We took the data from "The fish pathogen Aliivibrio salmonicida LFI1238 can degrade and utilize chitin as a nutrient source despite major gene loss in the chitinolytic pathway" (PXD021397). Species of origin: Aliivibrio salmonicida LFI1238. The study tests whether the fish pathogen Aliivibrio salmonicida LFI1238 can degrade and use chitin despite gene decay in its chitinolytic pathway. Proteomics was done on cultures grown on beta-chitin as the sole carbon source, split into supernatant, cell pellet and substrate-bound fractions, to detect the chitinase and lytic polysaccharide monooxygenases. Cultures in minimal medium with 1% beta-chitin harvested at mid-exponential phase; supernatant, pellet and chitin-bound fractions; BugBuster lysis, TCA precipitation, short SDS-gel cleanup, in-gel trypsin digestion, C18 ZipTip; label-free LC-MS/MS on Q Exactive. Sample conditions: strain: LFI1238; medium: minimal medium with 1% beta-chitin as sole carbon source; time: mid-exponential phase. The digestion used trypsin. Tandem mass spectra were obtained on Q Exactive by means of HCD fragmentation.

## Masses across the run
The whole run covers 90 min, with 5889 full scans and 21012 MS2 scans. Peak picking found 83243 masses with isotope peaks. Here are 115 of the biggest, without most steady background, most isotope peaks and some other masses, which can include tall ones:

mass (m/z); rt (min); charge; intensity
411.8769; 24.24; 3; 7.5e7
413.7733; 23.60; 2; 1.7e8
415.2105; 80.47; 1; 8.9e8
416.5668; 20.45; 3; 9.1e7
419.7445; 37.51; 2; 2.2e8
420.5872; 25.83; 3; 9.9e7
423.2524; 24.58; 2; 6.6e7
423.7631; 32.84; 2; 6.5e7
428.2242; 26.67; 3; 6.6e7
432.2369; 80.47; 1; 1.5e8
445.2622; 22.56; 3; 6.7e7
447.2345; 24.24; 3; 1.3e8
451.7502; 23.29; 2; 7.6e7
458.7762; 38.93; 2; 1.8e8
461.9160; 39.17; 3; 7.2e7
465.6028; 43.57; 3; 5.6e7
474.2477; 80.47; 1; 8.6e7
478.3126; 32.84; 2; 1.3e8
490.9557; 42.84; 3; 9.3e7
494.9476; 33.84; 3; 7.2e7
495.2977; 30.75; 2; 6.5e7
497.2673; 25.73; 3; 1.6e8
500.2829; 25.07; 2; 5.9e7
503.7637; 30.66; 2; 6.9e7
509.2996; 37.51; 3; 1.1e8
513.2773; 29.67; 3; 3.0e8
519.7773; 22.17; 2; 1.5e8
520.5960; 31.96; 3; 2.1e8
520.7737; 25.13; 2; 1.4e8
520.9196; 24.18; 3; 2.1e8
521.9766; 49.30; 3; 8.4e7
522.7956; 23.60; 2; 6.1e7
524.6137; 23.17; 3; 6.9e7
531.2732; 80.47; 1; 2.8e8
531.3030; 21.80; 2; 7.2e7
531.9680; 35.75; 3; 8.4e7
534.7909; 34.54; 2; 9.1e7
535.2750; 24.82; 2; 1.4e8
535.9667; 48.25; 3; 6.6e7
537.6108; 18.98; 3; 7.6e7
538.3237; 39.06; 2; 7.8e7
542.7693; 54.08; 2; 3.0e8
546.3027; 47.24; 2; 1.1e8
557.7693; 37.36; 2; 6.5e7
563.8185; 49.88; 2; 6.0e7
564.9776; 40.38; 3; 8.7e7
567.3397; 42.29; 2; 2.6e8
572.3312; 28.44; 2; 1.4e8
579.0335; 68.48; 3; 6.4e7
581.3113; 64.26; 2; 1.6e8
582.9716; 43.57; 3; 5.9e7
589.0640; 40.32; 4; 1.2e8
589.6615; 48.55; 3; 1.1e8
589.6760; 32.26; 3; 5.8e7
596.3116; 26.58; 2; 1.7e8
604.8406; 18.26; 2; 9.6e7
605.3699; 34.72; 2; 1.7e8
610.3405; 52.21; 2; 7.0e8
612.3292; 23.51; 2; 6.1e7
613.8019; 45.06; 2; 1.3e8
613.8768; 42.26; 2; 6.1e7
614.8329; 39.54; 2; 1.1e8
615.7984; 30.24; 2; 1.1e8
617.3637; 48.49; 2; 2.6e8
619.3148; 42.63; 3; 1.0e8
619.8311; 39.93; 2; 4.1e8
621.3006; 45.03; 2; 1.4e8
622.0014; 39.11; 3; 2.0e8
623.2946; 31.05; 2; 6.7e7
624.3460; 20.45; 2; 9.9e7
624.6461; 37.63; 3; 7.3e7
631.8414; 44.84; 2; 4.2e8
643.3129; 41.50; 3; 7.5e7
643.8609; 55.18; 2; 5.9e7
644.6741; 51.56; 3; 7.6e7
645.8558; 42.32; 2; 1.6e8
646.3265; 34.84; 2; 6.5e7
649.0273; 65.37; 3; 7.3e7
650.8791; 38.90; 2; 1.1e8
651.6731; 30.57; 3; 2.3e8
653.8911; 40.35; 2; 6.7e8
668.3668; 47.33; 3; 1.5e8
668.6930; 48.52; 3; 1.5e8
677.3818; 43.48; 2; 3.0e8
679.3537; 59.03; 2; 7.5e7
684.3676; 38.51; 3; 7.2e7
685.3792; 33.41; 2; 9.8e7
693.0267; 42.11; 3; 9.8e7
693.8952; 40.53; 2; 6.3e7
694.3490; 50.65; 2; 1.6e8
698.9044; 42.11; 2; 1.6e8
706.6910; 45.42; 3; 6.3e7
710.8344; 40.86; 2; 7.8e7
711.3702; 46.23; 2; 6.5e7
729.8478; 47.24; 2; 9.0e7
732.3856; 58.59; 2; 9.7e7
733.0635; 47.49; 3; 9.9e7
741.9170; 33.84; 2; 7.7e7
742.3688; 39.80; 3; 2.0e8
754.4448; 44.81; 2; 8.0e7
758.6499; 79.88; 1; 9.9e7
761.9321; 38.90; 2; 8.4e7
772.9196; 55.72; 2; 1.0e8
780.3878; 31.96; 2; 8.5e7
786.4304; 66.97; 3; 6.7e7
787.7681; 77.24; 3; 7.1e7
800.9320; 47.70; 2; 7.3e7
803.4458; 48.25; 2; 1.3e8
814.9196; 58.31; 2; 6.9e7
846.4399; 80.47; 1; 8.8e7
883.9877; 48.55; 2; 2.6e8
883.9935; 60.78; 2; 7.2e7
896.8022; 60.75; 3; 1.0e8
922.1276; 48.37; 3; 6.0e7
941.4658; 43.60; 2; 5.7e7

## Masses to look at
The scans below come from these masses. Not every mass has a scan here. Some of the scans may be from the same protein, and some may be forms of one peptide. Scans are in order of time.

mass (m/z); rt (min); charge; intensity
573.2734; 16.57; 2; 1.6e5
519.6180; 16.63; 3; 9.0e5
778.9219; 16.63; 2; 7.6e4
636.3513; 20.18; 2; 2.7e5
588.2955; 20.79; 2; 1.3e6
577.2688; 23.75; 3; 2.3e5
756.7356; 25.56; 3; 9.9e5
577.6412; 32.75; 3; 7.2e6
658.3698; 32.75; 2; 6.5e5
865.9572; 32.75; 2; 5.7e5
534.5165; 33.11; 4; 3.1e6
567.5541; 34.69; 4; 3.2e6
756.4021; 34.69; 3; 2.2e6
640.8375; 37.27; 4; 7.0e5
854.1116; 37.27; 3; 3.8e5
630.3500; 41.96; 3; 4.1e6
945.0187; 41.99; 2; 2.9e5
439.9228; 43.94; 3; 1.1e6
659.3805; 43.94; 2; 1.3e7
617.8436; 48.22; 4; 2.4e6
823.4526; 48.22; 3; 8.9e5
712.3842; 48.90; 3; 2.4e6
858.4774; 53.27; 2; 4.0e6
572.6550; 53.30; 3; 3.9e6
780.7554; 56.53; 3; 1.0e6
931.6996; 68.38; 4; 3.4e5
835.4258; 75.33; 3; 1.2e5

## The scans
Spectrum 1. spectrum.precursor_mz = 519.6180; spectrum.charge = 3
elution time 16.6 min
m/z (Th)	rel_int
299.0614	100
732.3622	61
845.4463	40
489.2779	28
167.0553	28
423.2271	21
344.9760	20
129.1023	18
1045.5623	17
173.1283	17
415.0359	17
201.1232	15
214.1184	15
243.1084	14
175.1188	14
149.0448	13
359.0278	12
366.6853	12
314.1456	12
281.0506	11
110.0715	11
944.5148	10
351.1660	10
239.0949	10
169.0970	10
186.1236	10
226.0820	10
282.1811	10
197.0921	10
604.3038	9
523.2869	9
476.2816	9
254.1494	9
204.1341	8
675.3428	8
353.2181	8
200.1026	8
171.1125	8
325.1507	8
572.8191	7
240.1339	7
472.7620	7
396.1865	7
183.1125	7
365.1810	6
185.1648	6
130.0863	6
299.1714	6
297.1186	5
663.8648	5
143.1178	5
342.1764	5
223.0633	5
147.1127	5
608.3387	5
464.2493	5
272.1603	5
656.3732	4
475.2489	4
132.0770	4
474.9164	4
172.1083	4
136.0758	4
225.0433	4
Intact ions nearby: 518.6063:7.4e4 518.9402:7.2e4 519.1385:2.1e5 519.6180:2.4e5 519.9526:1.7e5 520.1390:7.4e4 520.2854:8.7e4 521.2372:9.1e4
Explained peaks: 175.1188 y1+, 186.1236 a2+, 197.0921 b2-NH3+, 214.1184 b2+, 254.1494 int AVT-H2O, 272.1603 int AVT, 299.1714 int QAV, 314.1456 int NQA, 325.1507 b3-NH3+, 342.1764 b3+, 366.6853 y7++, 396.1865 b4-NH3+, 423.2271 y8++, 464.2493 y9-NH3++, 472.7620 y9++, 489.2779 y4+, 523.2869 y10++, 572.8191 y11++, 604.3038 y5+, 608.3387 y12++, 675.3428 y6+, 732.3622 y7+, 845.4463 y8+, 944.5148 y9+, 1045.5623 y10+
Suggested sequence: VNQAVTVIGADGKER (0.99)
Source protein: Large ribosomal subunit assembly factor BipA (bipA, B6EGQ8)

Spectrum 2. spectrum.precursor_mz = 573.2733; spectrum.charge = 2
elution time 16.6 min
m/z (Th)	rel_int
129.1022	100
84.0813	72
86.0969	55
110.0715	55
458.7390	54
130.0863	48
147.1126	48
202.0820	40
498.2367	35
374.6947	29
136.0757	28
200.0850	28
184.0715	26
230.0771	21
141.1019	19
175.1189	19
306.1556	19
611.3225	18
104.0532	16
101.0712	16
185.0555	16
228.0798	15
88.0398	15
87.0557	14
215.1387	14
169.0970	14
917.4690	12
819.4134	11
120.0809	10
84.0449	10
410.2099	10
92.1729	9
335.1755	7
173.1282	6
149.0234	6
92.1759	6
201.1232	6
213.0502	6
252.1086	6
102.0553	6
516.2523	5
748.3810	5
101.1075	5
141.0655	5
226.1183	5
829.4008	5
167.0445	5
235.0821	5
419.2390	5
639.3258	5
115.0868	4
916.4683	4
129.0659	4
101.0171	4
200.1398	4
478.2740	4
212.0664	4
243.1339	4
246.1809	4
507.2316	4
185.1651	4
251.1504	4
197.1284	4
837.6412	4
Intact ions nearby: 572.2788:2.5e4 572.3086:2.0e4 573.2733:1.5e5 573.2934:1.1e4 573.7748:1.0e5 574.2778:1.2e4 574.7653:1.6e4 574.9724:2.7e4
Explained peaks: 84.0813 imm. K-NH3, 86.0969 imm. L/I, 87.0557 a1+, 88.0398 imm. D, 101.1075 imm. K, 104.0532 imm. M, 110.0715 imm. H, 129.1022 y1-H2O+, 130.0863 y1-NH3+, 136.0757 imm. Y, 141.1019 int PA-CO, 147.1126 y1+, 169.0970 int PA, 202.0820 a2+, 212.0664 b2-H2O+, 213.0502 b2-NH3+, 230.0771 b2+, 251.1504 int HI, 306.1556 int PAH, 335.1755 y3+, 374.6947 y6++, 410.2099 y7++, 419.2390 int PAHI, 458.7390 y8++, 498.2367 y4+, 516.2523 y9++, 611.3225 y5+, 639.3258 int PAHIYG, 748.3810 y6+, 819.4134 y7+, 916.4683 y8+
Suggested sequence: NDPAHIYGMK (0.99)
Source protein: Extracellular tungstate binding protein (tupA, B6EKR3)

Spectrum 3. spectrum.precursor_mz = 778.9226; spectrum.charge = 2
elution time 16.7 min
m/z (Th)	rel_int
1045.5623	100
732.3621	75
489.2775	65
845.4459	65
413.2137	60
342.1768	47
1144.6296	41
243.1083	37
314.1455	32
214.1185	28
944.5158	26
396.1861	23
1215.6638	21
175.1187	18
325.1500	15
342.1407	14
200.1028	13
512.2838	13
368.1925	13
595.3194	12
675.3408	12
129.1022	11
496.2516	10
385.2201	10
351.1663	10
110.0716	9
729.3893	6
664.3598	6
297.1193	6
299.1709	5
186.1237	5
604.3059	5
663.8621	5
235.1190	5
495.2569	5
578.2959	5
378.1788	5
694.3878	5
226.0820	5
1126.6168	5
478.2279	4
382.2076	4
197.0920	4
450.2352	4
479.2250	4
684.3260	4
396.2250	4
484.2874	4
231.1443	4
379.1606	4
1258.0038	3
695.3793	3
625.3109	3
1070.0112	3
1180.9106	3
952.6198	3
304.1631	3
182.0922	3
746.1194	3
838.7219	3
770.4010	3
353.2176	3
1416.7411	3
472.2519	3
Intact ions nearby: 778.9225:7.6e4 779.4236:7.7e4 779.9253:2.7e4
Same neutral mass as scan 1, in a different charge state and at about the same time. Shared peaks include scan 1's y1+, y4+, y5+, y6+, y7+, y8+, y9+ and y10+.
Explained peaks: 175.1187 y1+, 186.1237 a2+, 197.0920 b2-NH3+, 200.1028 int QA, 214.1185 b2+, 243.1083 int NQ, 299.1709 int QAV, 304.1631 y2+, 314.1455 int NQA, 325.1500 b3-NH3+, 342.1768 b3+, 385.2201 a4+, 396.1861 b4-NH3+, 413.2137 b4+, 472.2519 y4-NH3+, 484.2874 a5+, 489.2775 y4+, 495.2569 b5-NH3+, 512.2838 b5+, 595.3194 b6-H2O+, 604.3059 y5+, 675.3408 y6+, 694.3878 b7-H2O+, 729.3893 y14++, 732.3621 y7+, 845.4459 y8+, 944.5158 y9+, 1045.5623 y10+, 1126.6168 y11-H2O+, 1144.6296 y11+, 1215.6638 y12+
Suggested sequence: VNQAVTVIGADGKER (0.99)
Source protein: Large ribosomal subunit assembly factor BipA (bipA, B6EGQ8)

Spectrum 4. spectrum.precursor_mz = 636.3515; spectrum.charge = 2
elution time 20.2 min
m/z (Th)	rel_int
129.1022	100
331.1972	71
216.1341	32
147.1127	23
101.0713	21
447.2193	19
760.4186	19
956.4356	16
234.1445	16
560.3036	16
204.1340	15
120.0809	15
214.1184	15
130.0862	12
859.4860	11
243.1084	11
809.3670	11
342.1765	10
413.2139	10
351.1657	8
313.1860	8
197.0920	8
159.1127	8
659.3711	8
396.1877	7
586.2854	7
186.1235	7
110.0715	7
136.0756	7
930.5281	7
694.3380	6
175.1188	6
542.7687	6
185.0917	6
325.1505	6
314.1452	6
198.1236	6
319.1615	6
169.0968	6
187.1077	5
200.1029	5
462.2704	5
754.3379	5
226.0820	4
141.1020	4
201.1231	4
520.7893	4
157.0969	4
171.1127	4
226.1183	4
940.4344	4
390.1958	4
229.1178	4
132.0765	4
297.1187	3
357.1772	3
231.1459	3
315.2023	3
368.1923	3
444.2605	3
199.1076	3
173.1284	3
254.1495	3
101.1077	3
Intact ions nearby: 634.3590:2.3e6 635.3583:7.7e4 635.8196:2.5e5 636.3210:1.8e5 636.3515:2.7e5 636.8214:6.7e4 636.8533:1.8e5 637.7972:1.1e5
Against scan 3, the neutral mass is about 285.14 Da lighter. Recurring here: that scan's b2+, b3+ and b4+. Shifted by that mass: scan 3's y4+ to 204.1340 (y2+ here), y5+ to 319.1615 (y3+ here), y6+ to 390.1958 (y4+ here), y7+ to 447.2193 (y5+ here), y8+ to 560.3036 (y6+ here).
Explained peaks: 101.0713 imm. Q, 101.1077 imm. K, 129.1022 y1-H2O+, 130.0862 y1-NH3+, 147.1127 y1+, 186.1235 a2+, 187.1077 y2-NH3+, 197.0920 b2-NH3+, 204.1340 y2+, 214.1184 b2+, 314.1452 int NQA, 319.1615 y3+, 325.1505 b3-NH3+, 342.1765 b3+, 357.1772 int IGAD, 390.1958 y4+, 396.1877 b4-NH3+, 413.2139 b4+, 447.2193 y5+, 520.7893 y11-H2O++, 560.3036 y6+, 659.3711 y7+, 760.4186 y8+, 859.4860 y9+, 930.5281 y10+
Suggested sequence: VNQAVTVIGADGK (0.99)
Source protein: Large ribosomal subunit assembly factor BipA (bipA, B6EGQ8)
Probably mixed in: VSKFDFTDPSK, charge 2, m/z 635.82; its peaks: 234.1445 y2+, 315.2023 b3+, 331.1972 y3+, 462.2704 b4+, 694.3380 y6+, 809.3670 y7+, 940.4344 b8+, 956.4356 y8+

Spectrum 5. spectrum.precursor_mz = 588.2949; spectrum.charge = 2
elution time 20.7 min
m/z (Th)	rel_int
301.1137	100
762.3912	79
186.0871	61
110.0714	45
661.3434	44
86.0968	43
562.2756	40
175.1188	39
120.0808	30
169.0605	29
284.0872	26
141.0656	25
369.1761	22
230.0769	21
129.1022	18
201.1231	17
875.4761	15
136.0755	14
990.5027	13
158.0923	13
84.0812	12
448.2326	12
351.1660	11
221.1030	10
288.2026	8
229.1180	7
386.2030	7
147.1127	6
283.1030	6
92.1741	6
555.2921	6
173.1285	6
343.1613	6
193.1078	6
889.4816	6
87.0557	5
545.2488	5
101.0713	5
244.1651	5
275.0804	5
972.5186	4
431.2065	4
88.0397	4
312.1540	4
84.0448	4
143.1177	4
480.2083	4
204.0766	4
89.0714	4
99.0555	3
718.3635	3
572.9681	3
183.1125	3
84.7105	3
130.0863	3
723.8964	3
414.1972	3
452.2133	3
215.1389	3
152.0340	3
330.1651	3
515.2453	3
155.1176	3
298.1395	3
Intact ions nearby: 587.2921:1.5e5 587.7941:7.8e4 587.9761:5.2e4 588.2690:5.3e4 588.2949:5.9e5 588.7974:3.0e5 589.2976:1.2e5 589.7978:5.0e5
Explained peaks: 86.0968 imm. L/I, 87.0557 imm. N, 88.0397 imm. D, 158.0923 a2+, 169.0605 b2-NH3+, 173.1285 int TV-CO, 175.1188 y1+, 183.1125 int TV-H2O, 186.0871 b2+, 201.1231 int TV, 215.1389 int LT, 229.1180 int DL, 230.0769 int ND, 275.0804 int NC[+57.0215], 283.1030 b3-H2O+, 284.0872 b3-NH3+, 288.2026 y2+, 301.1137 b3+, 312.1540 int DLT-H2O, 330.1651 int DLT, 343.1613 int NDL, 386.2030 a4+, 414.1972 b4+, 431.2065 y3-NH3+, 448.2326 y3+, 515.2453 b5+, 545.2488 y4-NH3+, 562.2756 y4+, 661.3434 y5+, 762.3912 y6+, 875.4761 y7+, 990.5027 y8+
Suggested sequence: ANDLTVNC[+57.0215]IR (0.99)
Source protein: Large ribosomal subunit assembly factor BipA (bipA, B6EGQ8)

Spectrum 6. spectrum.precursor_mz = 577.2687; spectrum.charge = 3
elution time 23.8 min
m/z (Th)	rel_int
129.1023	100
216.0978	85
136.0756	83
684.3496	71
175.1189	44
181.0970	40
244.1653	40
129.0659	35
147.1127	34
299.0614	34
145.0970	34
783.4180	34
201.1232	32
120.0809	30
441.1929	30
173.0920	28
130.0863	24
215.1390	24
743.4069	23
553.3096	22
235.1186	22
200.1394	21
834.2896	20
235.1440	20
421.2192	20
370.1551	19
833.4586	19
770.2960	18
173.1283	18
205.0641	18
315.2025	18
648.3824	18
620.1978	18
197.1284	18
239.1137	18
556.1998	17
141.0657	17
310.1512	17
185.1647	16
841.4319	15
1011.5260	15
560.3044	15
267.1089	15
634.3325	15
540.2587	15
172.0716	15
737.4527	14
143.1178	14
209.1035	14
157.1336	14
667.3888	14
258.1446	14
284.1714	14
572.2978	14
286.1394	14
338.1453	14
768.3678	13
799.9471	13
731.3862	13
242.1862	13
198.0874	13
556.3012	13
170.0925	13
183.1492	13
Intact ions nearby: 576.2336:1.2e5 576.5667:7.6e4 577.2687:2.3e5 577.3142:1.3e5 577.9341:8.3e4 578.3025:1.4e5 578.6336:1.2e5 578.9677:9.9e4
Explained peaks: 129.1023 y1-H2O+, 130.0863 y1-NH3+, 141.0657 b2-CH4SO+, 147.1127 y1+, 205.0641 b2+, 244.1653 y2+, 310.1512 int THA, 315.2025 y3+, 370.1551 int MTH, 441.1929 int MTHA, 553.3096 y5+, 556.1998 b6-CH4SO+, 620.1978 b6+, 684.3496 y6+, 770.2960 b8-CH4SO+, 783.4180 y7+, 834.2896 b8+, 1011.5260 y9+
Suggested sequence: M[+15.9949]GENGDVDLVMTHAPK (0.99)
Source protein: Extracellular tungstate binding protein (tupA, B6EKR3)

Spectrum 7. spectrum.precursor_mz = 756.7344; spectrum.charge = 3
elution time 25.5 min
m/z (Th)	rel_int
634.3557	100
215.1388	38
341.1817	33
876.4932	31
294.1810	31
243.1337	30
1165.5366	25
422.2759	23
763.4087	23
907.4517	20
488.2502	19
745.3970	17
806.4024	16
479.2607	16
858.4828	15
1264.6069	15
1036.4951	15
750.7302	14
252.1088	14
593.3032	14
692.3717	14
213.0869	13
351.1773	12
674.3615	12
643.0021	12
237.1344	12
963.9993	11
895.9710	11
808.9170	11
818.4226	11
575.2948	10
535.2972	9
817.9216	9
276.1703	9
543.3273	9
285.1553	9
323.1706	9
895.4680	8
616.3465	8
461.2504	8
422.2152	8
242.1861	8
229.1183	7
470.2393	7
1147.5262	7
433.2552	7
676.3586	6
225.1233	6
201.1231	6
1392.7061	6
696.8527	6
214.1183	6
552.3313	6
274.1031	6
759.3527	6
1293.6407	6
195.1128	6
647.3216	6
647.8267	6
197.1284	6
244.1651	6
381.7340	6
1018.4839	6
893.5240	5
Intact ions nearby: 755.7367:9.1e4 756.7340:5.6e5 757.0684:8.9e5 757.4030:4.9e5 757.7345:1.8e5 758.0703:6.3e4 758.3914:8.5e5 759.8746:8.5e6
Explained peaks: 201.1231 int VE-CO, 213.0869 int DP, 214.1183 int NV, 215.1388 a2+, 225.1233 b2-H2O+, 229.1183 int VE, 237.1344 int VH, 242.1861 int LK, 243.1337 b2+, 252.1088 int HN, 274.1031 int TGD, 276.1703 y2-H2O+, 285.1553 int NVA, 294.1810 y2+, 341.1817 int PDK, 351.1773 int VHN, 422.2152 int HNVA, 422.2759 y3+, 461.2504 b4-H2O+, 479.2607 b4+, 488.2502 int PDKF, 543.3273 b10-H2O++, 552.3313 b10++, 575.2948 b5-H2O+, 593.3032 b5+, 616.3465 y5-H2O+, 634.3557 y5+, 643.0021 y17+++, 674.3615 b6-H2O+, 692.3717 b6+, 696.8527 y12++, 745.3970 b7-H2O+, 750.7302 p-H2O+++, 763.4087 b7+, 806.4024 y7+, 808.9170 b15-H2O++, 817.9216 b15++, 818.4226 b15++ 13C, 858.4828 b8-H2O+, 876.4932 b8+, 895.4680 y16++, 895.9710 y16++ 13C, 907.4517 y8+, 963.9993 y17++, 1018.4839 y9-H2O+, 1036.4951 y9+, 1147.5262 y10-H2O+, 1165.5366 y10+, 1264.6069 y11+, 1392.7061 y12+
Suggested sequence: ELVHNVALKVEETGDPDKFK (0.99)
Source protein: Large ribosomal subunit assembly factor BipA (bipA, B6EGQ8)

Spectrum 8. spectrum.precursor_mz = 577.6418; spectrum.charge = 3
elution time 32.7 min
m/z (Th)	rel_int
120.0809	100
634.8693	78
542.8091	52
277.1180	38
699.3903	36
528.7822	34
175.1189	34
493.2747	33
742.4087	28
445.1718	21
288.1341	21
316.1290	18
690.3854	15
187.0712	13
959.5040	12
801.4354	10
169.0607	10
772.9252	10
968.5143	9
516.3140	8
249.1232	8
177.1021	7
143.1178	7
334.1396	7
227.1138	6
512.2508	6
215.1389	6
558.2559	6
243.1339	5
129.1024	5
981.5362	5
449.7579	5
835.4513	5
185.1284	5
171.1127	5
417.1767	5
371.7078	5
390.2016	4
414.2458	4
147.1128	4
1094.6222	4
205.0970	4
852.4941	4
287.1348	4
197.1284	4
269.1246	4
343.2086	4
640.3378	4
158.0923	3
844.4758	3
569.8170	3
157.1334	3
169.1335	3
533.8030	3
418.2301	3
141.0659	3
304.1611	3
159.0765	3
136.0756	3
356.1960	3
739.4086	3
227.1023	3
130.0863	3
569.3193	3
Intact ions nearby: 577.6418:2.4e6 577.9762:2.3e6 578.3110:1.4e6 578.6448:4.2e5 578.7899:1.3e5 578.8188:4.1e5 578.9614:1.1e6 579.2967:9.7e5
Explained peaks: 120.0809 imm. F, 143.1178 int AV-CO, 157.1334 int LA-CO, 158.0923 y1-NH3+, 159.0765 a2+, 169.0607 b2-H2O+, 171.1127 int AV, 175.1189 y1+, 177.1021 int GF-CO, 185.1284 int LA, 187.0712 b2+, 205.0970 int GF, 215.1389 int EL-CO, 227.1023 int PE, 243.1339 int EL, 249.1232 int FE-CO, 277.1180 int FE, 287.1348 y2-NH3+, 304.1611 y2+, 316.1290 b3-H2O+, 334.1396 b3+, 343.2086 int VSR, 371.7078 y6++, 390.2016 int FEL, 414.2458 int AVSR, 445.1718 b4-H2O+, 449.7579 y7++, 493.2747 y8++, 516.3140 y4+, 533.8030 y9-H2O++, 542.8091 y9++, 558.2559 b5-H2O+, 569.3193 y10-H2O++, 569.8170 y10-NH3++, 634.8693 y11++, 690.3854 y12-H2O++, 699.3903 y12++, 742.4087 y6+, 772.9252 y13++, 801.4354 y14++, 968.5143 y8-NH3+
Suggested sequence: EGFELAVSRPEVIER (0.99)
Source protein: Large ribosomal subunit assembly factor BipA (bipA, B6EGQ8)

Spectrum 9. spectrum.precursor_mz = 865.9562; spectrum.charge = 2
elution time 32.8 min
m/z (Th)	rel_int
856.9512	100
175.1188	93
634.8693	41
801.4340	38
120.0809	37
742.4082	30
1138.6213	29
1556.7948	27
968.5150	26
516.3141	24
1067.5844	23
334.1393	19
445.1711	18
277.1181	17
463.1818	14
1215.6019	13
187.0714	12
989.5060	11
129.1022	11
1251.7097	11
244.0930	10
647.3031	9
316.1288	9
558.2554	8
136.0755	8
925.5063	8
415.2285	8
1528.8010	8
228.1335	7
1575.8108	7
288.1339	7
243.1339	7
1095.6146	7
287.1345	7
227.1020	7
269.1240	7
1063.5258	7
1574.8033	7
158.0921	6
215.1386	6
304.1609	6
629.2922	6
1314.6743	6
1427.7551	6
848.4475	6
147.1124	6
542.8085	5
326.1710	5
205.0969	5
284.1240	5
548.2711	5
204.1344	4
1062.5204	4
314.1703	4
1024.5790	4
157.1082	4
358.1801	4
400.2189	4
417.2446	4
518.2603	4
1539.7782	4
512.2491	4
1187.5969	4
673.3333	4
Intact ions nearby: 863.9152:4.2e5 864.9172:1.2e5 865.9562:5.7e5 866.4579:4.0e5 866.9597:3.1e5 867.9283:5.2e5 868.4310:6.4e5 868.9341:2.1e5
The same neutral mass as scan 8, in a different charge state and at about the same time. Shared peaks include that scan's b3+, y1+, y2+, y4+, y6+, y9++, y11++ and y14++.
Explained peaks: 120.0809 imm. F, 157.1082 y1-H2O+, 158.0921 y1-NH3+, 175.1188 y1+, 187.0714 b2+, 205.0969 int GF, 215.1386 int EL-CO, 227.1020 int PE, 243.1339 int EL, 277.1181 int FE, 287.1345 y2-NH3+, 304.1609 y2+, 314.1703 int ELA, 316.1288 b3-H2O+, 326.1710 int PEV, 334.1393 b3+, 400.2189 y3-NH3+, 417.2446 y3+, 445.1711 b4-H2O+, 463.1818 b4+, 516.3141 y4+, 542.8085 y9++, 558.2554 b5-H2O+, 629.2922 b6-H2O+, 634.8693 y11++, 647.3031 b6+, 742.4082 y6+, 801.4340 y14++, 856.9512 p-H2O++, 968.5150 y8-NH3+, 989.5060 b9+, 1067.5844 y9-NH3+, 1138.6213 y10-NH3+, 1187.5969 a11+, 1215.6019 b11+, 1251.7097 y11-NH3+, 1314.6743 b12+, 1427.7551 b13+, 1528.8010 a14+, 1539.7782 b14-NH3+, 1556.7948 b14+
Suggested sequence: EGFELAVSRPEVIER (0.99)
Source protein: Large ribosomal subunit assembly factor BipA (bipA, B6EGQ8)

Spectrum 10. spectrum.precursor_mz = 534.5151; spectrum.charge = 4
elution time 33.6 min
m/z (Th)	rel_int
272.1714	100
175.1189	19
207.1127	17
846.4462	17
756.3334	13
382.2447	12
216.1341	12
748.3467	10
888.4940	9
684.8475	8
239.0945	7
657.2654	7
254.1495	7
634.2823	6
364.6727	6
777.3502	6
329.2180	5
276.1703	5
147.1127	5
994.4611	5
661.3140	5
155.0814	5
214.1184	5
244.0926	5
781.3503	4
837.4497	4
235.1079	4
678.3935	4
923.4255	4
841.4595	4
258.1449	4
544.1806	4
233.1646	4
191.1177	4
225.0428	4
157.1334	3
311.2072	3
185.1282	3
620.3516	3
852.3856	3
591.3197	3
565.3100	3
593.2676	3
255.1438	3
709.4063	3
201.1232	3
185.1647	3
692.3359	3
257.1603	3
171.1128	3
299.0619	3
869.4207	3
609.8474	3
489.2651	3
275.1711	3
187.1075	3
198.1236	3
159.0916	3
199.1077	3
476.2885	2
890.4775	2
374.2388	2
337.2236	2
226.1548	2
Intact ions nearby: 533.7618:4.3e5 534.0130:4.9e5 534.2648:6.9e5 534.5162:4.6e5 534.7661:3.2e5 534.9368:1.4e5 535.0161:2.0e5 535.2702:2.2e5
Explained peaks: 175.1189 y1+, 214.1184 int AAA, 244.0926 int GEG, 255.1438 y2-NH3+, 272.1714 y2+, 544.1806 b5+, 593.2676 b6-CH4SO+, 657.2654 b6+, 692.3359 b7-CH4SO+, 756.3334 b7+, 777.3502 y7+, 869.4207 b8+, 923.4255 b18-NH3++
Suggested sequence: GSM[+15.9949]DHLVIAAAFKGEGFDPR with an M+1 precursor (0.90)
Source protein: Exported protein (VSAL_I2192, B6EIK7)

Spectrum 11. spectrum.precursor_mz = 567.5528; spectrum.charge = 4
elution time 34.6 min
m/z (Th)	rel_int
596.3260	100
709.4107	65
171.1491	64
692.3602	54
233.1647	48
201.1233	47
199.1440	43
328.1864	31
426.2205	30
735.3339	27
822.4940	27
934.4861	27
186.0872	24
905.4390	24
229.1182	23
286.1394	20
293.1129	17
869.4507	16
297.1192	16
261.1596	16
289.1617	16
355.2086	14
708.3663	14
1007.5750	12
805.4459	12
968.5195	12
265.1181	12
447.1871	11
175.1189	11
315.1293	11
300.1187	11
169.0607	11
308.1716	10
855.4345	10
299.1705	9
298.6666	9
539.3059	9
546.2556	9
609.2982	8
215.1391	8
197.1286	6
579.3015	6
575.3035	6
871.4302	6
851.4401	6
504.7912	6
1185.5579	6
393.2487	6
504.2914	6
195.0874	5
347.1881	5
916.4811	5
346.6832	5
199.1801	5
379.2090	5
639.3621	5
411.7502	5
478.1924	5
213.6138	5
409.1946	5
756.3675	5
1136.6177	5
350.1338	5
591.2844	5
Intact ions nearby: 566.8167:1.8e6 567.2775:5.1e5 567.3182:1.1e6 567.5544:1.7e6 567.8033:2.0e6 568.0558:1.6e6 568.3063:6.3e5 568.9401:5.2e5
Explained peaks: 175.1189 y1+, 186.0872 int GQ, 195.0874 int GH, 201.1233 int EV-CO, 213.6138 y3++, 229.1182 int EV, 233.1647 a2+, 261.1596 b2+, 265.1181 int YE-CO, 289.1617 y2+, 293.1129 int YE, 297.1192 int EGQ-H2O, 298.6666 y5++, 299.1705 int GQI, 308.1716 int LGH, 315.1293 int EGQ, 350.1338 int YEG, 355.2086 y6++, 379.2090 int LGHA, 409.1946 y3-NH3+, 411.7502 y7++, 426.2205 y3+, 478.1924 int YEGQ, 504.2914 y9++, 504.7912 y9++ 13C, 539.3059 y4+, 579.3015 y5-NH3+, 596.3260 y5+, 639.3621 b6+, 709.4107 y6+, 822.4940 y7+, 851.4401 b8-H2O+, 869.4507 b8+, 968.5195 b9+, 1007.5750 y9+, 1136.6177 y10+
Suggested sequence: LFLGHATEVYEGQIIGIHNR (0.99)
Source protein: Large ribosomal subunit assembly factor BipA (bipA, B6EGQ8)
Probably mixed in: VVEIPSDFVK, charge 2, m/z 566.82; its peaks: 199.1440 b2+, 328.1864 b3+, 393.2487 y3+, 692.3602 y6+, 805.4459 y7+, 934.4861 y8+

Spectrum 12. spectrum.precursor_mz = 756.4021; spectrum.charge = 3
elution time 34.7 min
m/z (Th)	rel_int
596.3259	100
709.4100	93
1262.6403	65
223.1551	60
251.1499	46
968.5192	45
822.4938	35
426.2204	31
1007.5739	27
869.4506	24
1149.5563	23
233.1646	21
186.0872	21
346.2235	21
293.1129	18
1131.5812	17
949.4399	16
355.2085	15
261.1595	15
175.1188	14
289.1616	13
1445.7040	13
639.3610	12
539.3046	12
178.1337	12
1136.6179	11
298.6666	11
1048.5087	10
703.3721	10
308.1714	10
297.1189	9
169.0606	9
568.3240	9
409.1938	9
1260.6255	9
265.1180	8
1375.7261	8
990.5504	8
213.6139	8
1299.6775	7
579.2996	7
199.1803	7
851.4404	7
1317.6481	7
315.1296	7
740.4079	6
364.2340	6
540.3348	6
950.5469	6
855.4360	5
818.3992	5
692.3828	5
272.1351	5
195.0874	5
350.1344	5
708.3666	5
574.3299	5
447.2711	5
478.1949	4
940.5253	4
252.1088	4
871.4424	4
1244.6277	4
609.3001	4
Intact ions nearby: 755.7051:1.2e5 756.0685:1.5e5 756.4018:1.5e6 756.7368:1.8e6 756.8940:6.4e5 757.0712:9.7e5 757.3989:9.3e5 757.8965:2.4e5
Same neutral mass as scan 11, in a different charge state and at about the same time. The peaks in common include scan 11's y4+, y5+, y5++, y6+, y6++, y7+, y9+ and y10+.
Explained peaks: 175.1188 y1+, 186.0872 int GQ, 195.0874 int GH, 213.6139 y3++, 223.1551 int IH-CO, 233.1646 a2+, 251.1499 int IH, 252.1088 int HN, 261.1595 b2+, 265.1180 int YE-CO, 272.1351 y2-NH3+, 289.1616 y2+, 293.1129 int YE, 297.1189 int EGQ-H2O, 298.6666 y5++, 308.1714 int LGH, 315.1296 int EGQ, 350.1344 int YEG, 355.2085 y6++, 409.1938 y3-NH3+, 426.2204 y3+, 478.1949 int YEGQ, 539.3046 y4+, 568.3240 b5+, 579.2996 y5-NH3+, 596.3259 y5+, 639.3610 b6+, 692.3828 y6-NH3+, 709.4100 y6+, 740.4079 b7+, 822.4938 y7+, 851.4404 b8-H2O+, 869.4506 b8+, 940.5253 a9+, 950.5469 y8+, 968.5192 b9+, 990.5504 y9-NH3+, 1007.5739 y9+, 1131.5812 b10+, 1136.6179 y10+, 1260.6255 b11+, 1299.6775 y11+, 1317.6481 b12+, 1445.7040 b13+
Suggested sequence: LFLGHATEVYEGQIIGIHNR (0.99)
Source protein: Large ribosomal subunit assembly factor BipA (bipA, B6EGQ8)

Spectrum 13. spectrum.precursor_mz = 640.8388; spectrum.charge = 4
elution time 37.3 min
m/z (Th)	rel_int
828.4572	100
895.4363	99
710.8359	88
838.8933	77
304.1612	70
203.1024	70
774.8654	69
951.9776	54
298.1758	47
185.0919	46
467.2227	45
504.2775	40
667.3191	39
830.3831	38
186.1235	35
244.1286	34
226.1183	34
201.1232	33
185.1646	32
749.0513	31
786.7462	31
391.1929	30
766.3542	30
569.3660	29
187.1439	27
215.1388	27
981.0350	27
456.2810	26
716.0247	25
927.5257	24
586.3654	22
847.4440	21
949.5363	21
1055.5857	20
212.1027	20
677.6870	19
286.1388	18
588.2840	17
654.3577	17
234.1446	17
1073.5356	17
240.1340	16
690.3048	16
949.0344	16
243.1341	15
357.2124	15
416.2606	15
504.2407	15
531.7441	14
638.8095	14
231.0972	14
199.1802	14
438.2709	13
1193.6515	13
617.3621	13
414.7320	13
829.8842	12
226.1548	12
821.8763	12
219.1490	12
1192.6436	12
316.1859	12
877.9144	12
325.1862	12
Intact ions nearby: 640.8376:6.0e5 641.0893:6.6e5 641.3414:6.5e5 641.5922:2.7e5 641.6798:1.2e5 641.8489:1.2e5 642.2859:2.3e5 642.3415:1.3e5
Explained peaks: 185.0919 b2-H2O+, 187.1439 int TL-CO, 203.1024 b2+, 215.1388 int TL, 243.1341 int LE, 244.1286 int DK, 298.1758 b3-H2O+, 304.1612 y2+, 316.1859 b3+, 357.2124 int DKL, 456.2810 int LVDK, 467.2227 y8++, 504.2407 y4+, 531.7441 y9++, 588.2840 y10++, 638.8095 y11++, 667.3191 y12++, 677.6870 y18+++, 690.3048 y6+, 710.8359 y13++, 716.0247 y19+++, 749.0513 y20+++, 766.3542 y14-NH3++, 774.8654 y14++, 786.7462 y21+++, 829.8842 y15-H2O++, 830.3831 y15-NH3++, 838.8933 y15++, 895.4363 y16++, 951.9776 y17++, 1073.5356 y19++
Suggested sequence: TTLVDKLLQQSGTLESRGEAEER (0.99)
Source protein: Large ribosomal subunit assembly factor BipA (bipA, B6EGQ8)

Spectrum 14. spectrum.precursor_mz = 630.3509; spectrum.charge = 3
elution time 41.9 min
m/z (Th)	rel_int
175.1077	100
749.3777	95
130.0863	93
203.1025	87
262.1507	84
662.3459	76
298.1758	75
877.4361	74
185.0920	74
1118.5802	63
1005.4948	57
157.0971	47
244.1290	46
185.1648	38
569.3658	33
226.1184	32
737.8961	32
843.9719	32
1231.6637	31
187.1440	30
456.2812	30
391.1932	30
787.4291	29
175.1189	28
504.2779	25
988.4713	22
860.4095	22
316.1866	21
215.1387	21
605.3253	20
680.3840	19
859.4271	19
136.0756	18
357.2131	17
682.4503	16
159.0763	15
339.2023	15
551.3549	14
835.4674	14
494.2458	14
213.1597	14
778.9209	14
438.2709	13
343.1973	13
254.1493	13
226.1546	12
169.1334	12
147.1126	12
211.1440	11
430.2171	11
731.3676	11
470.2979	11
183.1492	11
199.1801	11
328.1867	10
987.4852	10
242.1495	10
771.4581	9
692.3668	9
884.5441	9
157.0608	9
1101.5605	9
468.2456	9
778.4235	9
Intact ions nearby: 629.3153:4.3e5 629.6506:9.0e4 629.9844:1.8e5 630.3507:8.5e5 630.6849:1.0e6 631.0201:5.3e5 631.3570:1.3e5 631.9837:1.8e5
Against scan 13, this peptide measures about 671.30 Da lighter. Shared peaks include scan 13's b2+ and b3+. Shifted by that mass, divided by the ion's charge: that scan's y19++ to 737.8961 (y13++ here).
Explained peaks: 159.0763 int GT, 175.1077 a2+, 175.1189 y1+, 185.0920 b2-H2O+, 185.1648 int LV-CO, 187.1440 int TL-CO, 203.1025 b2+, 213.1597 int LV, 215.1387 int TL, 242.1495 int LQ, 244.1290 y4-NH3++, 262.1507 y2+, 298.1758 b3-H2O+, 316.1866 b3+, 328.1867 int LVD, 343.1973 int VDK, 357.2131 int DKL, 391.1932 y3+, 430.2171 y8-H2O++, 456.2812 int LVDK, 470.2979 int DKLL, 494.2458 y9-H2O++, 504.2779 y4+, 605.3253 y5+, 662.3459 y6+, 680.3840 y12++, 731.3676 y7-H2O+, 737.8961 y13++, 749.3777 y7+, 771.4581 b7+, 778.4235 y14-H2O++, 778.9209 y14-NH3++, 787.4291 y14++, 843.9719 y15++, 859.4271 y8-H2O+, 860.4095 y8-NH3+, 877.4361 y8+, 884.5441 b8+, 987.4852 y9-H2O+, 988.4713 y9-NH3+, 1005.4948 y9+, 1101.5605 y10-NH3+, 1118.5802 y10+, 1231.6637 y11+
Suggested sequence: TTLVDKLLQQSGTLESR (0.99)
Source protein: Large ribosomal subunit assembly factor BipA (bipA, B6EGQ8)

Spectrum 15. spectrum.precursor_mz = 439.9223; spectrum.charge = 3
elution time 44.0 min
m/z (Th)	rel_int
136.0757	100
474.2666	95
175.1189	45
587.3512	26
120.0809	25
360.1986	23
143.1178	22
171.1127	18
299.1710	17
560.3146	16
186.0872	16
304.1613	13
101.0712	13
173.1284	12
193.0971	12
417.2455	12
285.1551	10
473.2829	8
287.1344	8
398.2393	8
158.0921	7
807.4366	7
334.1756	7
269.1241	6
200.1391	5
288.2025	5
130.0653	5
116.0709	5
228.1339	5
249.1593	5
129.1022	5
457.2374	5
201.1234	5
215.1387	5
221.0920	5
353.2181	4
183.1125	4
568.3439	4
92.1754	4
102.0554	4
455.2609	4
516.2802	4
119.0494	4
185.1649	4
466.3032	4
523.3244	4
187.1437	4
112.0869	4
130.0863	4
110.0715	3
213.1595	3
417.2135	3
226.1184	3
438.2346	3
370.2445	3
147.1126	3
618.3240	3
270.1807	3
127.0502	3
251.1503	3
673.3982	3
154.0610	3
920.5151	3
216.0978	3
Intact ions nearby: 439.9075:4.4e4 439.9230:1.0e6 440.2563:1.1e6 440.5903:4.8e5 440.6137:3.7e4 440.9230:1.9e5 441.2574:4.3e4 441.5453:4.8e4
Explained peaks: 101.0712 imm. Q, 102.0554 imm. E, 112.0869 imm. R-NH3, 136.0757 imm. Y, 143.1178 a2+, 158.0921 y1-NH3+, 171.1127 b2+, 175.1189 y1+, 185.1649 int VL-CO, 186.0872 int GQ, 193.0971 int GY-CO, 200.1391 int QV-CO, 213.1595 int VL, 221.0920 int GY, 228.1339 int QV, 270.1807 int VLG, 285.1551 int GQV, 287.1344 y2-NH3+, 299.1710 b3+, 304.1613 y2+, 334.1756 int LGY, 370.2445 a4+, 398.2393 b4+, 417.2455 y3+, 457.2374 y4-NH3+, 474.2666 y4+, 568.3439 b6+, 587.3512 y5+, 807.4366 y7+, 920.5151 y8+
Suggested sequence: IGQVLGYLGLER (0.99)
Source protein: Large ribosomal subunit assembly factor BipA (bipA, B6EGQ8)

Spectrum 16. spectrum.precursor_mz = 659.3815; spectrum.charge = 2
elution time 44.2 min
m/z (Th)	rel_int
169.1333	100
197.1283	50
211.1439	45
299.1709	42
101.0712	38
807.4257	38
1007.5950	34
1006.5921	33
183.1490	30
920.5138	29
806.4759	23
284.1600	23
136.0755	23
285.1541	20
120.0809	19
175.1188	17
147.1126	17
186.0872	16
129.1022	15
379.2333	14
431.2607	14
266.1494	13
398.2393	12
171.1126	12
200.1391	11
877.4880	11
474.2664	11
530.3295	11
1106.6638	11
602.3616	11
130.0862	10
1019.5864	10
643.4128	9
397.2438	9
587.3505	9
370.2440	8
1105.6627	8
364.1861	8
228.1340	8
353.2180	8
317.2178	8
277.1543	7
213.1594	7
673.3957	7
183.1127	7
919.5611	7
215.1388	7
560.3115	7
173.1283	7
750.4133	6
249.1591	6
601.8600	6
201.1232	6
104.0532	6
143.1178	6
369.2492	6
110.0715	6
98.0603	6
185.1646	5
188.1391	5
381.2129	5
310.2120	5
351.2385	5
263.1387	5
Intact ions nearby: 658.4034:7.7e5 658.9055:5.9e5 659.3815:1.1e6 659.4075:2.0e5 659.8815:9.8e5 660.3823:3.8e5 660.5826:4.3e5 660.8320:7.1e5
The same neutral mass as scan 15, in a different charge state and at about the same time. Shared peaks include scan 15's b2+, b3+, b4+, y1+, y4+, y5+ and y8+.
Explained peaks: 101.0712 imm. Q, 136.0755 imm. Y, 143.1178 a2+, 171.1126 b2+, 175.1188 y1+, 285.1541 int GQV, 299.1709 b3+, 370.2440 a4+, 381.2129 b4-NH3+, 398.2393 b4+, 474.2664 y4+, 587.3505 y5+, 750.4133 y6+, 920.5138 y8+, 1019.5864 y9+
Suggested sequence: IGQVLGYLGLER (0.99)
Source protein: Large ribosomal subunit assembly factor BipA (bipA, B6EGQ8)
Probably mixed in: IPVSIYLVNGIK, charge 2, m/z 658.40; its peaks: 147.1126 y1+, 211.1439 b2+, 310.2120 b3+, 317.2178 y3+, 397.2438 b4+, 431.2607 y4+, 530.3295 y5+, 643.4128 y6+, 673.3957 b6+, 806.4759 y7+, 919.5611 y8+, 1006.5921 y9+, 1105.6627 y10+

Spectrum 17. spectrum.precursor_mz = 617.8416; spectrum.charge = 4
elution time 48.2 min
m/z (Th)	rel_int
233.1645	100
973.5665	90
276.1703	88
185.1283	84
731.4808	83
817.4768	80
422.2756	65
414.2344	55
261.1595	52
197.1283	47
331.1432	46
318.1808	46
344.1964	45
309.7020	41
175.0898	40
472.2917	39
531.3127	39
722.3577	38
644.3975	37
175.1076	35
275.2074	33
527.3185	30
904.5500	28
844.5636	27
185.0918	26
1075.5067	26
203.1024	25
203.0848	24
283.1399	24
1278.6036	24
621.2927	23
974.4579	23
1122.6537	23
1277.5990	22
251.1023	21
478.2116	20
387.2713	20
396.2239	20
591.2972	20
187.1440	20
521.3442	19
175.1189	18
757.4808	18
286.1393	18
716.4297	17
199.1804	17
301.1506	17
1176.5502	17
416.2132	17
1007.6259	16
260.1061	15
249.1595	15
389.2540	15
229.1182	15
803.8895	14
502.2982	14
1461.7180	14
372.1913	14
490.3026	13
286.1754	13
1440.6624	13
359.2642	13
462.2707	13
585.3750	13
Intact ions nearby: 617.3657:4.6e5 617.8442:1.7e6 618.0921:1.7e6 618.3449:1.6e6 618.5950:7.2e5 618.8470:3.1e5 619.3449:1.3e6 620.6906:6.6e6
Explained peaks: 185.1283 b2+, 275.2074 y2+, 286.1754 b3+, 309.7020 y5++, 344.1964 int PVF, 422.2756 y3+, 472.2917 int PVFK, 521.3442 y4+, 722.3577 b14-H2O++, 731.4808 y6+, 803.8895 b15-H2O++, 844.5636 y7+, 1007.6259 y8+, 1122.6537 y9+, 1461.7180 b14+
Suggested sequence: LATTTSTYHSGLLDYILPVFKK (0.90)
Source protein: Extracellular tungstate binding protein (tupA, B6EKR3)
Probably mixed in: LFGVTTLDVIR, charge 2, m/z 617.36; its peaks: 175.1189 y1+, 261.1595 b2+, 318.1808 b3+, 387.2713 y3+, 502.2982 y4+, 716.4297 y6+, 817.4768 y7+, 973.5665 y9+

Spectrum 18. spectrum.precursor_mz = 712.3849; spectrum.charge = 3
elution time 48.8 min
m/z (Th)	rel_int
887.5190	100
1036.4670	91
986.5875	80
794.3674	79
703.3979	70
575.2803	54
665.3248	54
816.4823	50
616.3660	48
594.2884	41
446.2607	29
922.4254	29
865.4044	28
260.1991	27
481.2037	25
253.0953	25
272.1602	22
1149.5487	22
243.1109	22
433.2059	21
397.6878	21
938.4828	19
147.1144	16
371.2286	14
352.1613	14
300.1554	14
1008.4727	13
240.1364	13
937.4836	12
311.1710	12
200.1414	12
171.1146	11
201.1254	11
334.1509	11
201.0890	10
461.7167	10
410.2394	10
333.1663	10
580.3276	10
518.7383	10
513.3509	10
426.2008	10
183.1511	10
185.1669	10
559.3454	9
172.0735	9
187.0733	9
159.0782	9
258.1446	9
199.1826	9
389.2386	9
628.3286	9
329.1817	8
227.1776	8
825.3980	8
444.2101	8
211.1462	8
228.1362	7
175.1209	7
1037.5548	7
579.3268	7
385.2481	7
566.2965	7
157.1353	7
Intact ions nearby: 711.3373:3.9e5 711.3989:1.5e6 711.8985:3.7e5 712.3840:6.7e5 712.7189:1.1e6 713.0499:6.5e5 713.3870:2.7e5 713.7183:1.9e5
Explained peaks: 147.1144 y1+, 159.0782 int GE-CO, 171.1146 int VA, 172.0735 int GN, 187.0733 int GE, 200.1414 int NI-CO, 201.0890 int AE, 201.1254 int IS, 228.1362 int NI, 240.1364 int ISG-H2O, 243.1109 int AGN, 253.0953 b2+, 258.1446 int ISG, 260.1991 y2+, 272.1602 int AIS, 300.1554 int LGE, 329.1817 int AISG, 333.1663 b6++, 334.1509 b3-H2O+, 352.1613 b3+, 371.2286 y3-H2O+, 389.2386 y3+, 397.6878 b7++, 433.2059 b8++, 446.2607 y4+, 461.7167 b9++, 481.2037 b4+, 518.7383 b10++, 559.3454 y5+, 566.2965 a5+, 575.2803 b11++, 594.2884 b5+, 616.3660 y6+, 665.3248 b6+, 703.3979 y7+, 794.3674 b7+, 816.4823 y8+, 865.4044 b8+, 887.5190 y9+, 922.4254 b9+, 938.4828 b19++, 986.5875 y10+, 1008.4727 a10+, 1036.4670 b10+, 1149.5487 b11+
Suggested sequence: HDVELAEAGNIVAISGLGELK (0.99)
Source protein: Large ribosomal subunit assembly factor BipA (bipA, B6EGQ8)

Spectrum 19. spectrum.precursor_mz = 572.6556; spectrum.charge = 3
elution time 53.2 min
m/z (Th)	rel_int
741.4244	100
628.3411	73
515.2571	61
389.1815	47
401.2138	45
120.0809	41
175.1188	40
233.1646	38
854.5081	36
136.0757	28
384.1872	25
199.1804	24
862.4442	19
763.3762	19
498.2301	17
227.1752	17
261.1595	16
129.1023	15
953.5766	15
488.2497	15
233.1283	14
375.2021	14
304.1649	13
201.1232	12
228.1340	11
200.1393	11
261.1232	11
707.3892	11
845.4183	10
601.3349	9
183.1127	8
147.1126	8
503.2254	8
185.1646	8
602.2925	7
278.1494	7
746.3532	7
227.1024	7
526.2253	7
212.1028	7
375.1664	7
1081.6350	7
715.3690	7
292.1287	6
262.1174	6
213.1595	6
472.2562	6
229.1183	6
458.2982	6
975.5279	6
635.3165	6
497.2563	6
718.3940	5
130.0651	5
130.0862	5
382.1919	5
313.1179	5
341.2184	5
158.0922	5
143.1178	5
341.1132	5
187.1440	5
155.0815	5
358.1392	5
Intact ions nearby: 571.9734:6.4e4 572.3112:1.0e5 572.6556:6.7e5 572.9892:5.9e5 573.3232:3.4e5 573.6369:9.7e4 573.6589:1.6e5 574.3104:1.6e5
Explained peaks: 120.0809 imm. F, 136.0757 imm. Y, 158.0922 y1-NH3+, 175.1188 y1+, 185.1646 int VI-CO, 199.1804 int IL-CO, 200.1393 int QV-CO, 212.1028 int NP, 213.1595 int VI, 227.1024 int PE, 227.1752 int IL, 228.1340 int QV, 233.1283 int PY-CO, 233.1646 a2+, 261.1232 int PY, 261.1595 b2+, 262.1174 int FN, 292.1287 int YQ, 304.1649 y2+, 341.2184 int QVI, 375.1664 int NPY, 375.2021 b3+, 384.1872 y3-NH3+, 389.1815 int PYQ, 401.2138 y3+, 472.2562 b4+, 488.2497 int PYQV, 498.2301 y4-NH3+, 503.2254 int NPYQ, 515.2571 y4+, 601.3349 int PYQVI, 628.3411 y5+, 635.3165 b5+, 741.4244 y6+, 746.3532 b6-NH3+, 763.3762 b6+, 845.4183 b7-NH3+, 854.5081 y7+, 862.4442 b7+, 953.5766 y8+, 975.5279 b8+, 1081.6350 y9+
Suggested sequence: LFNPYQVILINPER (0.99)
Source protein: Extracellular tungstate binding protein (tupA, B6EKR3)

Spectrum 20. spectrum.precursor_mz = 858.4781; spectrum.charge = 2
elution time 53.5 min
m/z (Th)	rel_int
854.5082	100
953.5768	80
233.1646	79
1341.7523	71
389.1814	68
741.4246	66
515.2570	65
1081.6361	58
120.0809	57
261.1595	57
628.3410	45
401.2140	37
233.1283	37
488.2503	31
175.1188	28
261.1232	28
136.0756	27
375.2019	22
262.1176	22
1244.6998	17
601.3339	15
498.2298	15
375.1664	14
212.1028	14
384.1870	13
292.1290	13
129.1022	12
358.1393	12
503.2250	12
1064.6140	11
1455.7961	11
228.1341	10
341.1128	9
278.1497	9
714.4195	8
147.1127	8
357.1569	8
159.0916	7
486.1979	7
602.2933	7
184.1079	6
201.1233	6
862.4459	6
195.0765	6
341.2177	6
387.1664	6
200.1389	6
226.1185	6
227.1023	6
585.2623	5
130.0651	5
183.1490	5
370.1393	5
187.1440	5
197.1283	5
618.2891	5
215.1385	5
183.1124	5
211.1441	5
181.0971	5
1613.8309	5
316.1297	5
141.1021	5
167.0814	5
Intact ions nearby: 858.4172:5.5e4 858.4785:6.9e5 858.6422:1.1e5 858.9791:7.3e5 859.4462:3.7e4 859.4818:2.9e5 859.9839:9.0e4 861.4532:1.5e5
Same neutral mass as scan 19, at another charge and at about the same time. Recurring here: that scan's y1+, y3+, y4+, y5+, y6+, y7+, y8+ and y9+.
Explained peaks: 120.0809 imm. F, 136.0756 imm. Y, 175.1188 y1+, 184.1079 int NP-CO, 200.1389 int QV-CO, 212.1028 int NP, 227.1023 int PE, 228.1341 int QV, 233.1283 int PY-CO, 233.1646 a2+, 261.1232 int PY, 261.1595 b2+, 262.1176 int FN, 292.1290 int YQ, 341.2177 int QVI, 375.1664 int NPY, 375.2019 b3+, 384.1870 y3-NH3+, 389.1814 int PYQ, 401.2140 y3+, 488.2503 int PYQV, 498.2298 y4-NH3+, 503.2250 int NPYQ, 515.2570 y4+, 601.3339 int PYQVI, 618.2891 b5-NH3+, 628.3410 y5+, 714.4195 int PYQVIL, 741.4246 y6+, 854.5082 y7+, 862.4459 b7+, 953.5768 y8+, 1064.6140 y9-NH3+, 1081.6361 y9+, 1244.6998 y10+, 1341.7523 y11+, 1455.7961 y12+
Suggested sequence: LFNPYQVILINPER (0.99)
Source protein: Extracellular tungstate binding protein (tupA, B6EKR3)

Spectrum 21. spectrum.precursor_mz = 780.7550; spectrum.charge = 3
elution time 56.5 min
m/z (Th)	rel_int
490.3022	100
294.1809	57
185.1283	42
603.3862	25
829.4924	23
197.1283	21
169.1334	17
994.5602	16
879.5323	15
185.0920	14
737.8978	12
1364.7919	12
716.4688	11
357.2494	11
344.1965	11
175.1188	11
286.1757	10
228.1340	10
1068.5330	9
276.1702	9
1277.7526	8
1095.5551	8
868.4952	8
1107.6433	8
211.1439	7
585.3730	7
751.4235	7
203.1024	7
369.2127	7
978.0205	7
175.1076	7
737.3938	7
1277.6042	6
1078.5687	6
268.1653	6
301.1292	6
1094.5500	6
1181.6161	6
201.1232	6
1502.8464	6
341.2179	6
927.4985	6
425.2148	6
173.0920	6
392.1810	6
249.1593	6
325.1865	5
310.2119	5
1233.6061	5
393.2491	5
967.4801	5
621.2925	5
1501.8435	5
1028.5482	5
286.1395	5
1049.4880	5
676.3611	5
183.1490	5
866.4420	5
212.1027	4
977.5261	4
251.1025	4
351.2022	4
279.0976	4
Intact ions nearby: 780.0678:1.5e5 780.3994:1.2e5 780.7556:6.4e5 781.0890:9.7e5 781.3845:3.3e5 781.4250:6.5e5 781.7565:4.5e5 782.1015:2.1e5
Compared with scan 17, the neutral mass is about 128.09 Da lighter. Shared peaks include that scan's b2+ and b3+. Moved by the same mass: scan 17's y3+ to 294.1809 (y2+ here), y4+ to 393.2491 (y3+ here), y6+ to 603.3862 (y5+ here), y7+ to 716.4688 (y6+ here), y8+ to 879.5323 (y7+ here).
Explained peaks: 173.0920 int AT, 175.1076 int TT-CO, 183.1490 int LP-CO, 185.0920 int TT-H2O, 185.1283 b2+, 197.1283 y3++, 203.1024 int TT, 211.1439 int LP, 251.1025 int DY-CO, 268.1653 b3-H2O+, 276.1702 y2-H2O+, 279.0976 int DY, 286.1757 b3+, 294.1809 y2+, 301.1292 int YH, 310.2119 int LPV, 344.1965 int PVF, 369.2127 b4-H2O+, 392.1810 int LDY, 393.2491 y3+, 490.3022 y4+, 603.3862 y5+, 716.4688 y6+, 751.4235 y13++, 879.5323 y7+, 977.5261 y17++, 978.0205 y17++ 13C, 994.5602 y8+, 1078.5687 y19++, 1107.6433 y9+, 1233.6061 b12+, 1277.7526 y11+, 1364.7919 y12+, 1501.8435 y13+, 1502.8464 y13+ 13C
Suggested sequence: LATTTSTYHSGLLDYILPVFK (0.99)
Source protein: Extracellular tungstate binding protein (tupA, B6EKR3)

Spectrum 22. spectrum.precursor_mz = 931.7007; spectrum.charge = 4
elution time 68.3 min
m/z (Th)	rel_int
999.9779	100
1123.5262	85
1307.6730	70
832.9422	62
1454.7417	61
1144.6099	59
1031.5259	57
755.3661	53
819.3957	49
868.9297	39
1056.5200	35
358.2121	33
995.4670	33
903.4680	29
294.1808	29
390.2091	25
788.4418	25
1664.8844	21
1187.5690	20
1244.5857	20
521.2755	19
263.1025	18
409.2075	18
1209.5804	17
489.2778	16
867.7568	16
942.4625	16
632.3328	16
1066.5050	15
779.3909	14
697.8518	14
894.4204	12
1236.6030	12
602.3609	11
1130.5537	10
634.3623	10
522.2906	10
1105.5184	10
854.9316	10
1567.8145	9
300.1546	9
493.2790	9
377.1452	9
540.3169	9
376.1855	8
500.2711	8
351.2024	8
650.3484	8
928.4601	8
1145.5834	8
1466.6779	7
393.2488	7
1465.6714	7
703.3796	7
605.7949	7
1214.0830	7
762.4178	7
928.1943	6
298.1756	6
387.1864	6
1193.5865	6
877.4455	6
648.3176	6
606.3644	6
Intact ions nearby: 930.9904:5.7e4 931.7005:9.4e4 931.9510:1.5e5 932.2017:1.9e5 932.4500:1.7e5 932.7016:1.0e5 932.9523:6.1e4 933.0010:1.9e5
Explained peaks: 263.1025 int FD, 294.1808 y2+, 376.1855 int FDL, 377.1452 int FDN, 409.2075 y3+, 522.2906 y4+, 632.3328 b11++, 650.3484 y5+, 697.8518 b12++, 755.3661 b13++, 779.3909 y6+, 819.3957 b14++, 867.7568 b22+++, 868.9297 b15++, 894.4204 y7+, 942.4625 b16++, 995.4670 y8+, 999.9779 b17++, 1056.5200 b18++, 1066.5050 y9+, 1105.5184 y10-H2O+, 1123.5262 y10+, 1187.5690 b20++, 1236.6030 y11+, 1244.5857 b21++, 1465.6714 y13+, 1466.6779 y13+ 13C
Suggested sequence: VDRPGARPEWVMDQVFDLFDNLGATDEQLDFK (0.99)
Source protein: Large ribosomal subunit assembly factor BipA (bipA, B6EGQ8)

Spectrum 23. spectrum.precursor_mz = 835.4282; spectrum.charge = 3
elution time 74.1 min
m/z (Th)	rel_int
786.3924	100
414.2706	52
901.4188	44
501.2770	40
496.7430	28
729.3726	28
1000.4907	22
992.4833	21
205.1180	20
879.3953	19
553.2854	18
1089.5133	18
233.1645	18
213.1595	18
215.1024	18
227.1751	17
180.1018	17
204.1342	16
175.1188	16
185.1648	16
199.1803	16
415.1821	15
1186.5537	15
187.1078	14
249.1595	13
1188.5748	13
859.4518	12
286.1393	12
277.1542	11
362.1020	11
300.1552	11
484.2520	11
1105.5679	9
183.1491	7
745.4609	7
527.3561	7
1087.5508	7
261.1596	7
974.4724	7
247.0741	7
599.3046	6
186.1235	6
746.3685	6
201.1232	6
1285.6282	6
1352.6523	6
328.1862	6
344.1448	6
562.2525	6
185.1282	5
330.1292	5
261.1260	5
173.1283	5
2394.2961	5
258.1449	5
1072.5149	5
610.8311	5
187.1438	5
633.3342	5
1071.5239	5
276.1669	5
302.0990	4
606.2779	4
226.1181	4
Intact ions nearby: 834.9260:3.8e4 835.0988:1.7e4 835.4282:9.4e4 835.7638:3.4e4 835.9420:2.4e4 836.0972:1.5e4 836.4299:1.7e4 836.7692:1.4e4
Explained peaks: 175.1188 y1+, 185.1648 int VL-CO, 187.1078 int SV, 199.1803 int LL-CO, 213.1595 int VL, 215.1024 int VD, 226.1181 int PQ, 227.1751 int LL, 261.1260 b2+, 276.1669 y2+, 286.1393 int VDA, 328.1862 int IVD, 484.2520 y4-NH3+, 501.2770 y4+, 729.3726 y6+, 786.3924 y7+, 879.3953 b8+, 901.4188 y8+, 974.4724 b9-H2O+, 992.4833 b9+, 1000.4907 y9+, 1071.5239 y10+, 1087.5508 b10-H2O+, 1105.5679 b10+, 1186.5537 y11+, 1285.6282 y12+
Suggested sequence: IM[+15.9949]SMVDSVLLIVDAVDGPMPQTR with an M+1 precursor (0.90) / IMSM[+15.9949]VDSVLLIVDAVDGPMPQTR with an M+1 precursor (0.05)
Source protein: Large ribosomal subunit assembly factor BipA (bipA, B6EGQ8)

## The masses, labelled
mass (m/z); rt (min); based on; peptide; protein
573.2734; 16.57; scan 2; NDPAHIYGMK; tupA
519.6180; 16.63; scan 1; VNQAVTVIGADGKER; bipA
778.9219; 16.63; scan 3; VNQAVTVIGADGKER; bipA
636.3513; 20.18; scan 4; VNQAVTVIGADGK; bipA
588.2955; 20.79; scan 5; ANDLTVNC[+57.0215]IR; bipA
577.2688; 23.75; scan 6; M[+15.9949]GENGDVDLVMTHAPK; tupA
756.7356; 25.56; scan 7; ELVHNVALKVEETGDPDKFK; bipA
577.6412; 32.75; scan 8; EGFELAVSRPEVIER; bipA
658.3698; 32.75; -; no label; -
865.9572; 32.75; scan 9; EGFELAVSRPEVIER; bipA
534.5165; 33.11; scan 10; GSM[+15.9949]DHLVIAAAFKGEGFDPR with an M+1 precursor; Exported protein (B6EIK7)
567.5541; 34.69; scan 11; LFLGHATEVYEGQIIGIHNR; bipA
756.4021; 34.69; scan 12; LFLGHATEVYEGQIIGIHNR; bipA
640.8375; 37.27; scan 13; TTLVDKLLQQSGTLESRGEAEER; bipA
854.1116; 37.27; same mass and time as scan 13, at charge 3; TTLVDKLLQQSGTLESRGEAEER; bipA
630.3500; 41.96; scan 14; TTLVDKLLQQSGTLESR; bipA
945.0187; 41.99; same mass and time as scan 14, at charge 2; TTLVDKLLQQSGTLESR; bipA
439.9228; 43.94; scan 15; IGQVLGYLGLER; bipA
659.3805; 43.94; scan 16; IGQVLGYLGLER; bipA
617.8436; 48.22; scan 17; LATTTSTYHSGLLDYILPVFKK; tupA
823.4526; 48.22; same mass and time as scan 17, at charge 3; LATTTSTYHSGLLDYILPVFKK; tupA
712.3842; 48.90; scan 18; HDVELAEAGNIVAISGLGELK; bipA
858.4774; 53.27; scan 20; LFNPYQVILINPER; tupA
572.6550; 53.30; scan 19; LFNPYQVILINPER; tupA
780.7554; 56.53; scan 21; LATTTSTYHSGLLDYILPVFK; tupA
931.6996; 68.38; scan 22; VDRPGARPEWVMDQVFDLFDNLGATDEQLDFK; bipA
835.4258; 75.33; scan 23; IM[+15.9949]SMVDSVLLIVDAVDGPMPQTR with an M+1 precursor (site uncertain); bipA

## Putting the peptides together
- Scans 1, 3, 4, 5, 7, 8, 9, 11, 12, 13, 14, 15, 16, 18, 22 and 23: 12 peptides of Large ribosomal subunit assembly factor BipA (bipA, B6EGQ8). These scans cover residues 23-45, 92-114, 134-165, 237-251, 255-287, 342-361, 380-394 and 514-543 of its 609 residues.
- Scans 2, 6, 17, 19, 20 and 21: 5 peptides of Extracellular tungstate binding protein (tupA, B6EKR3). These scans cover residues 34-55, 74-89, 118-127 and 219-232 of its 273 residues.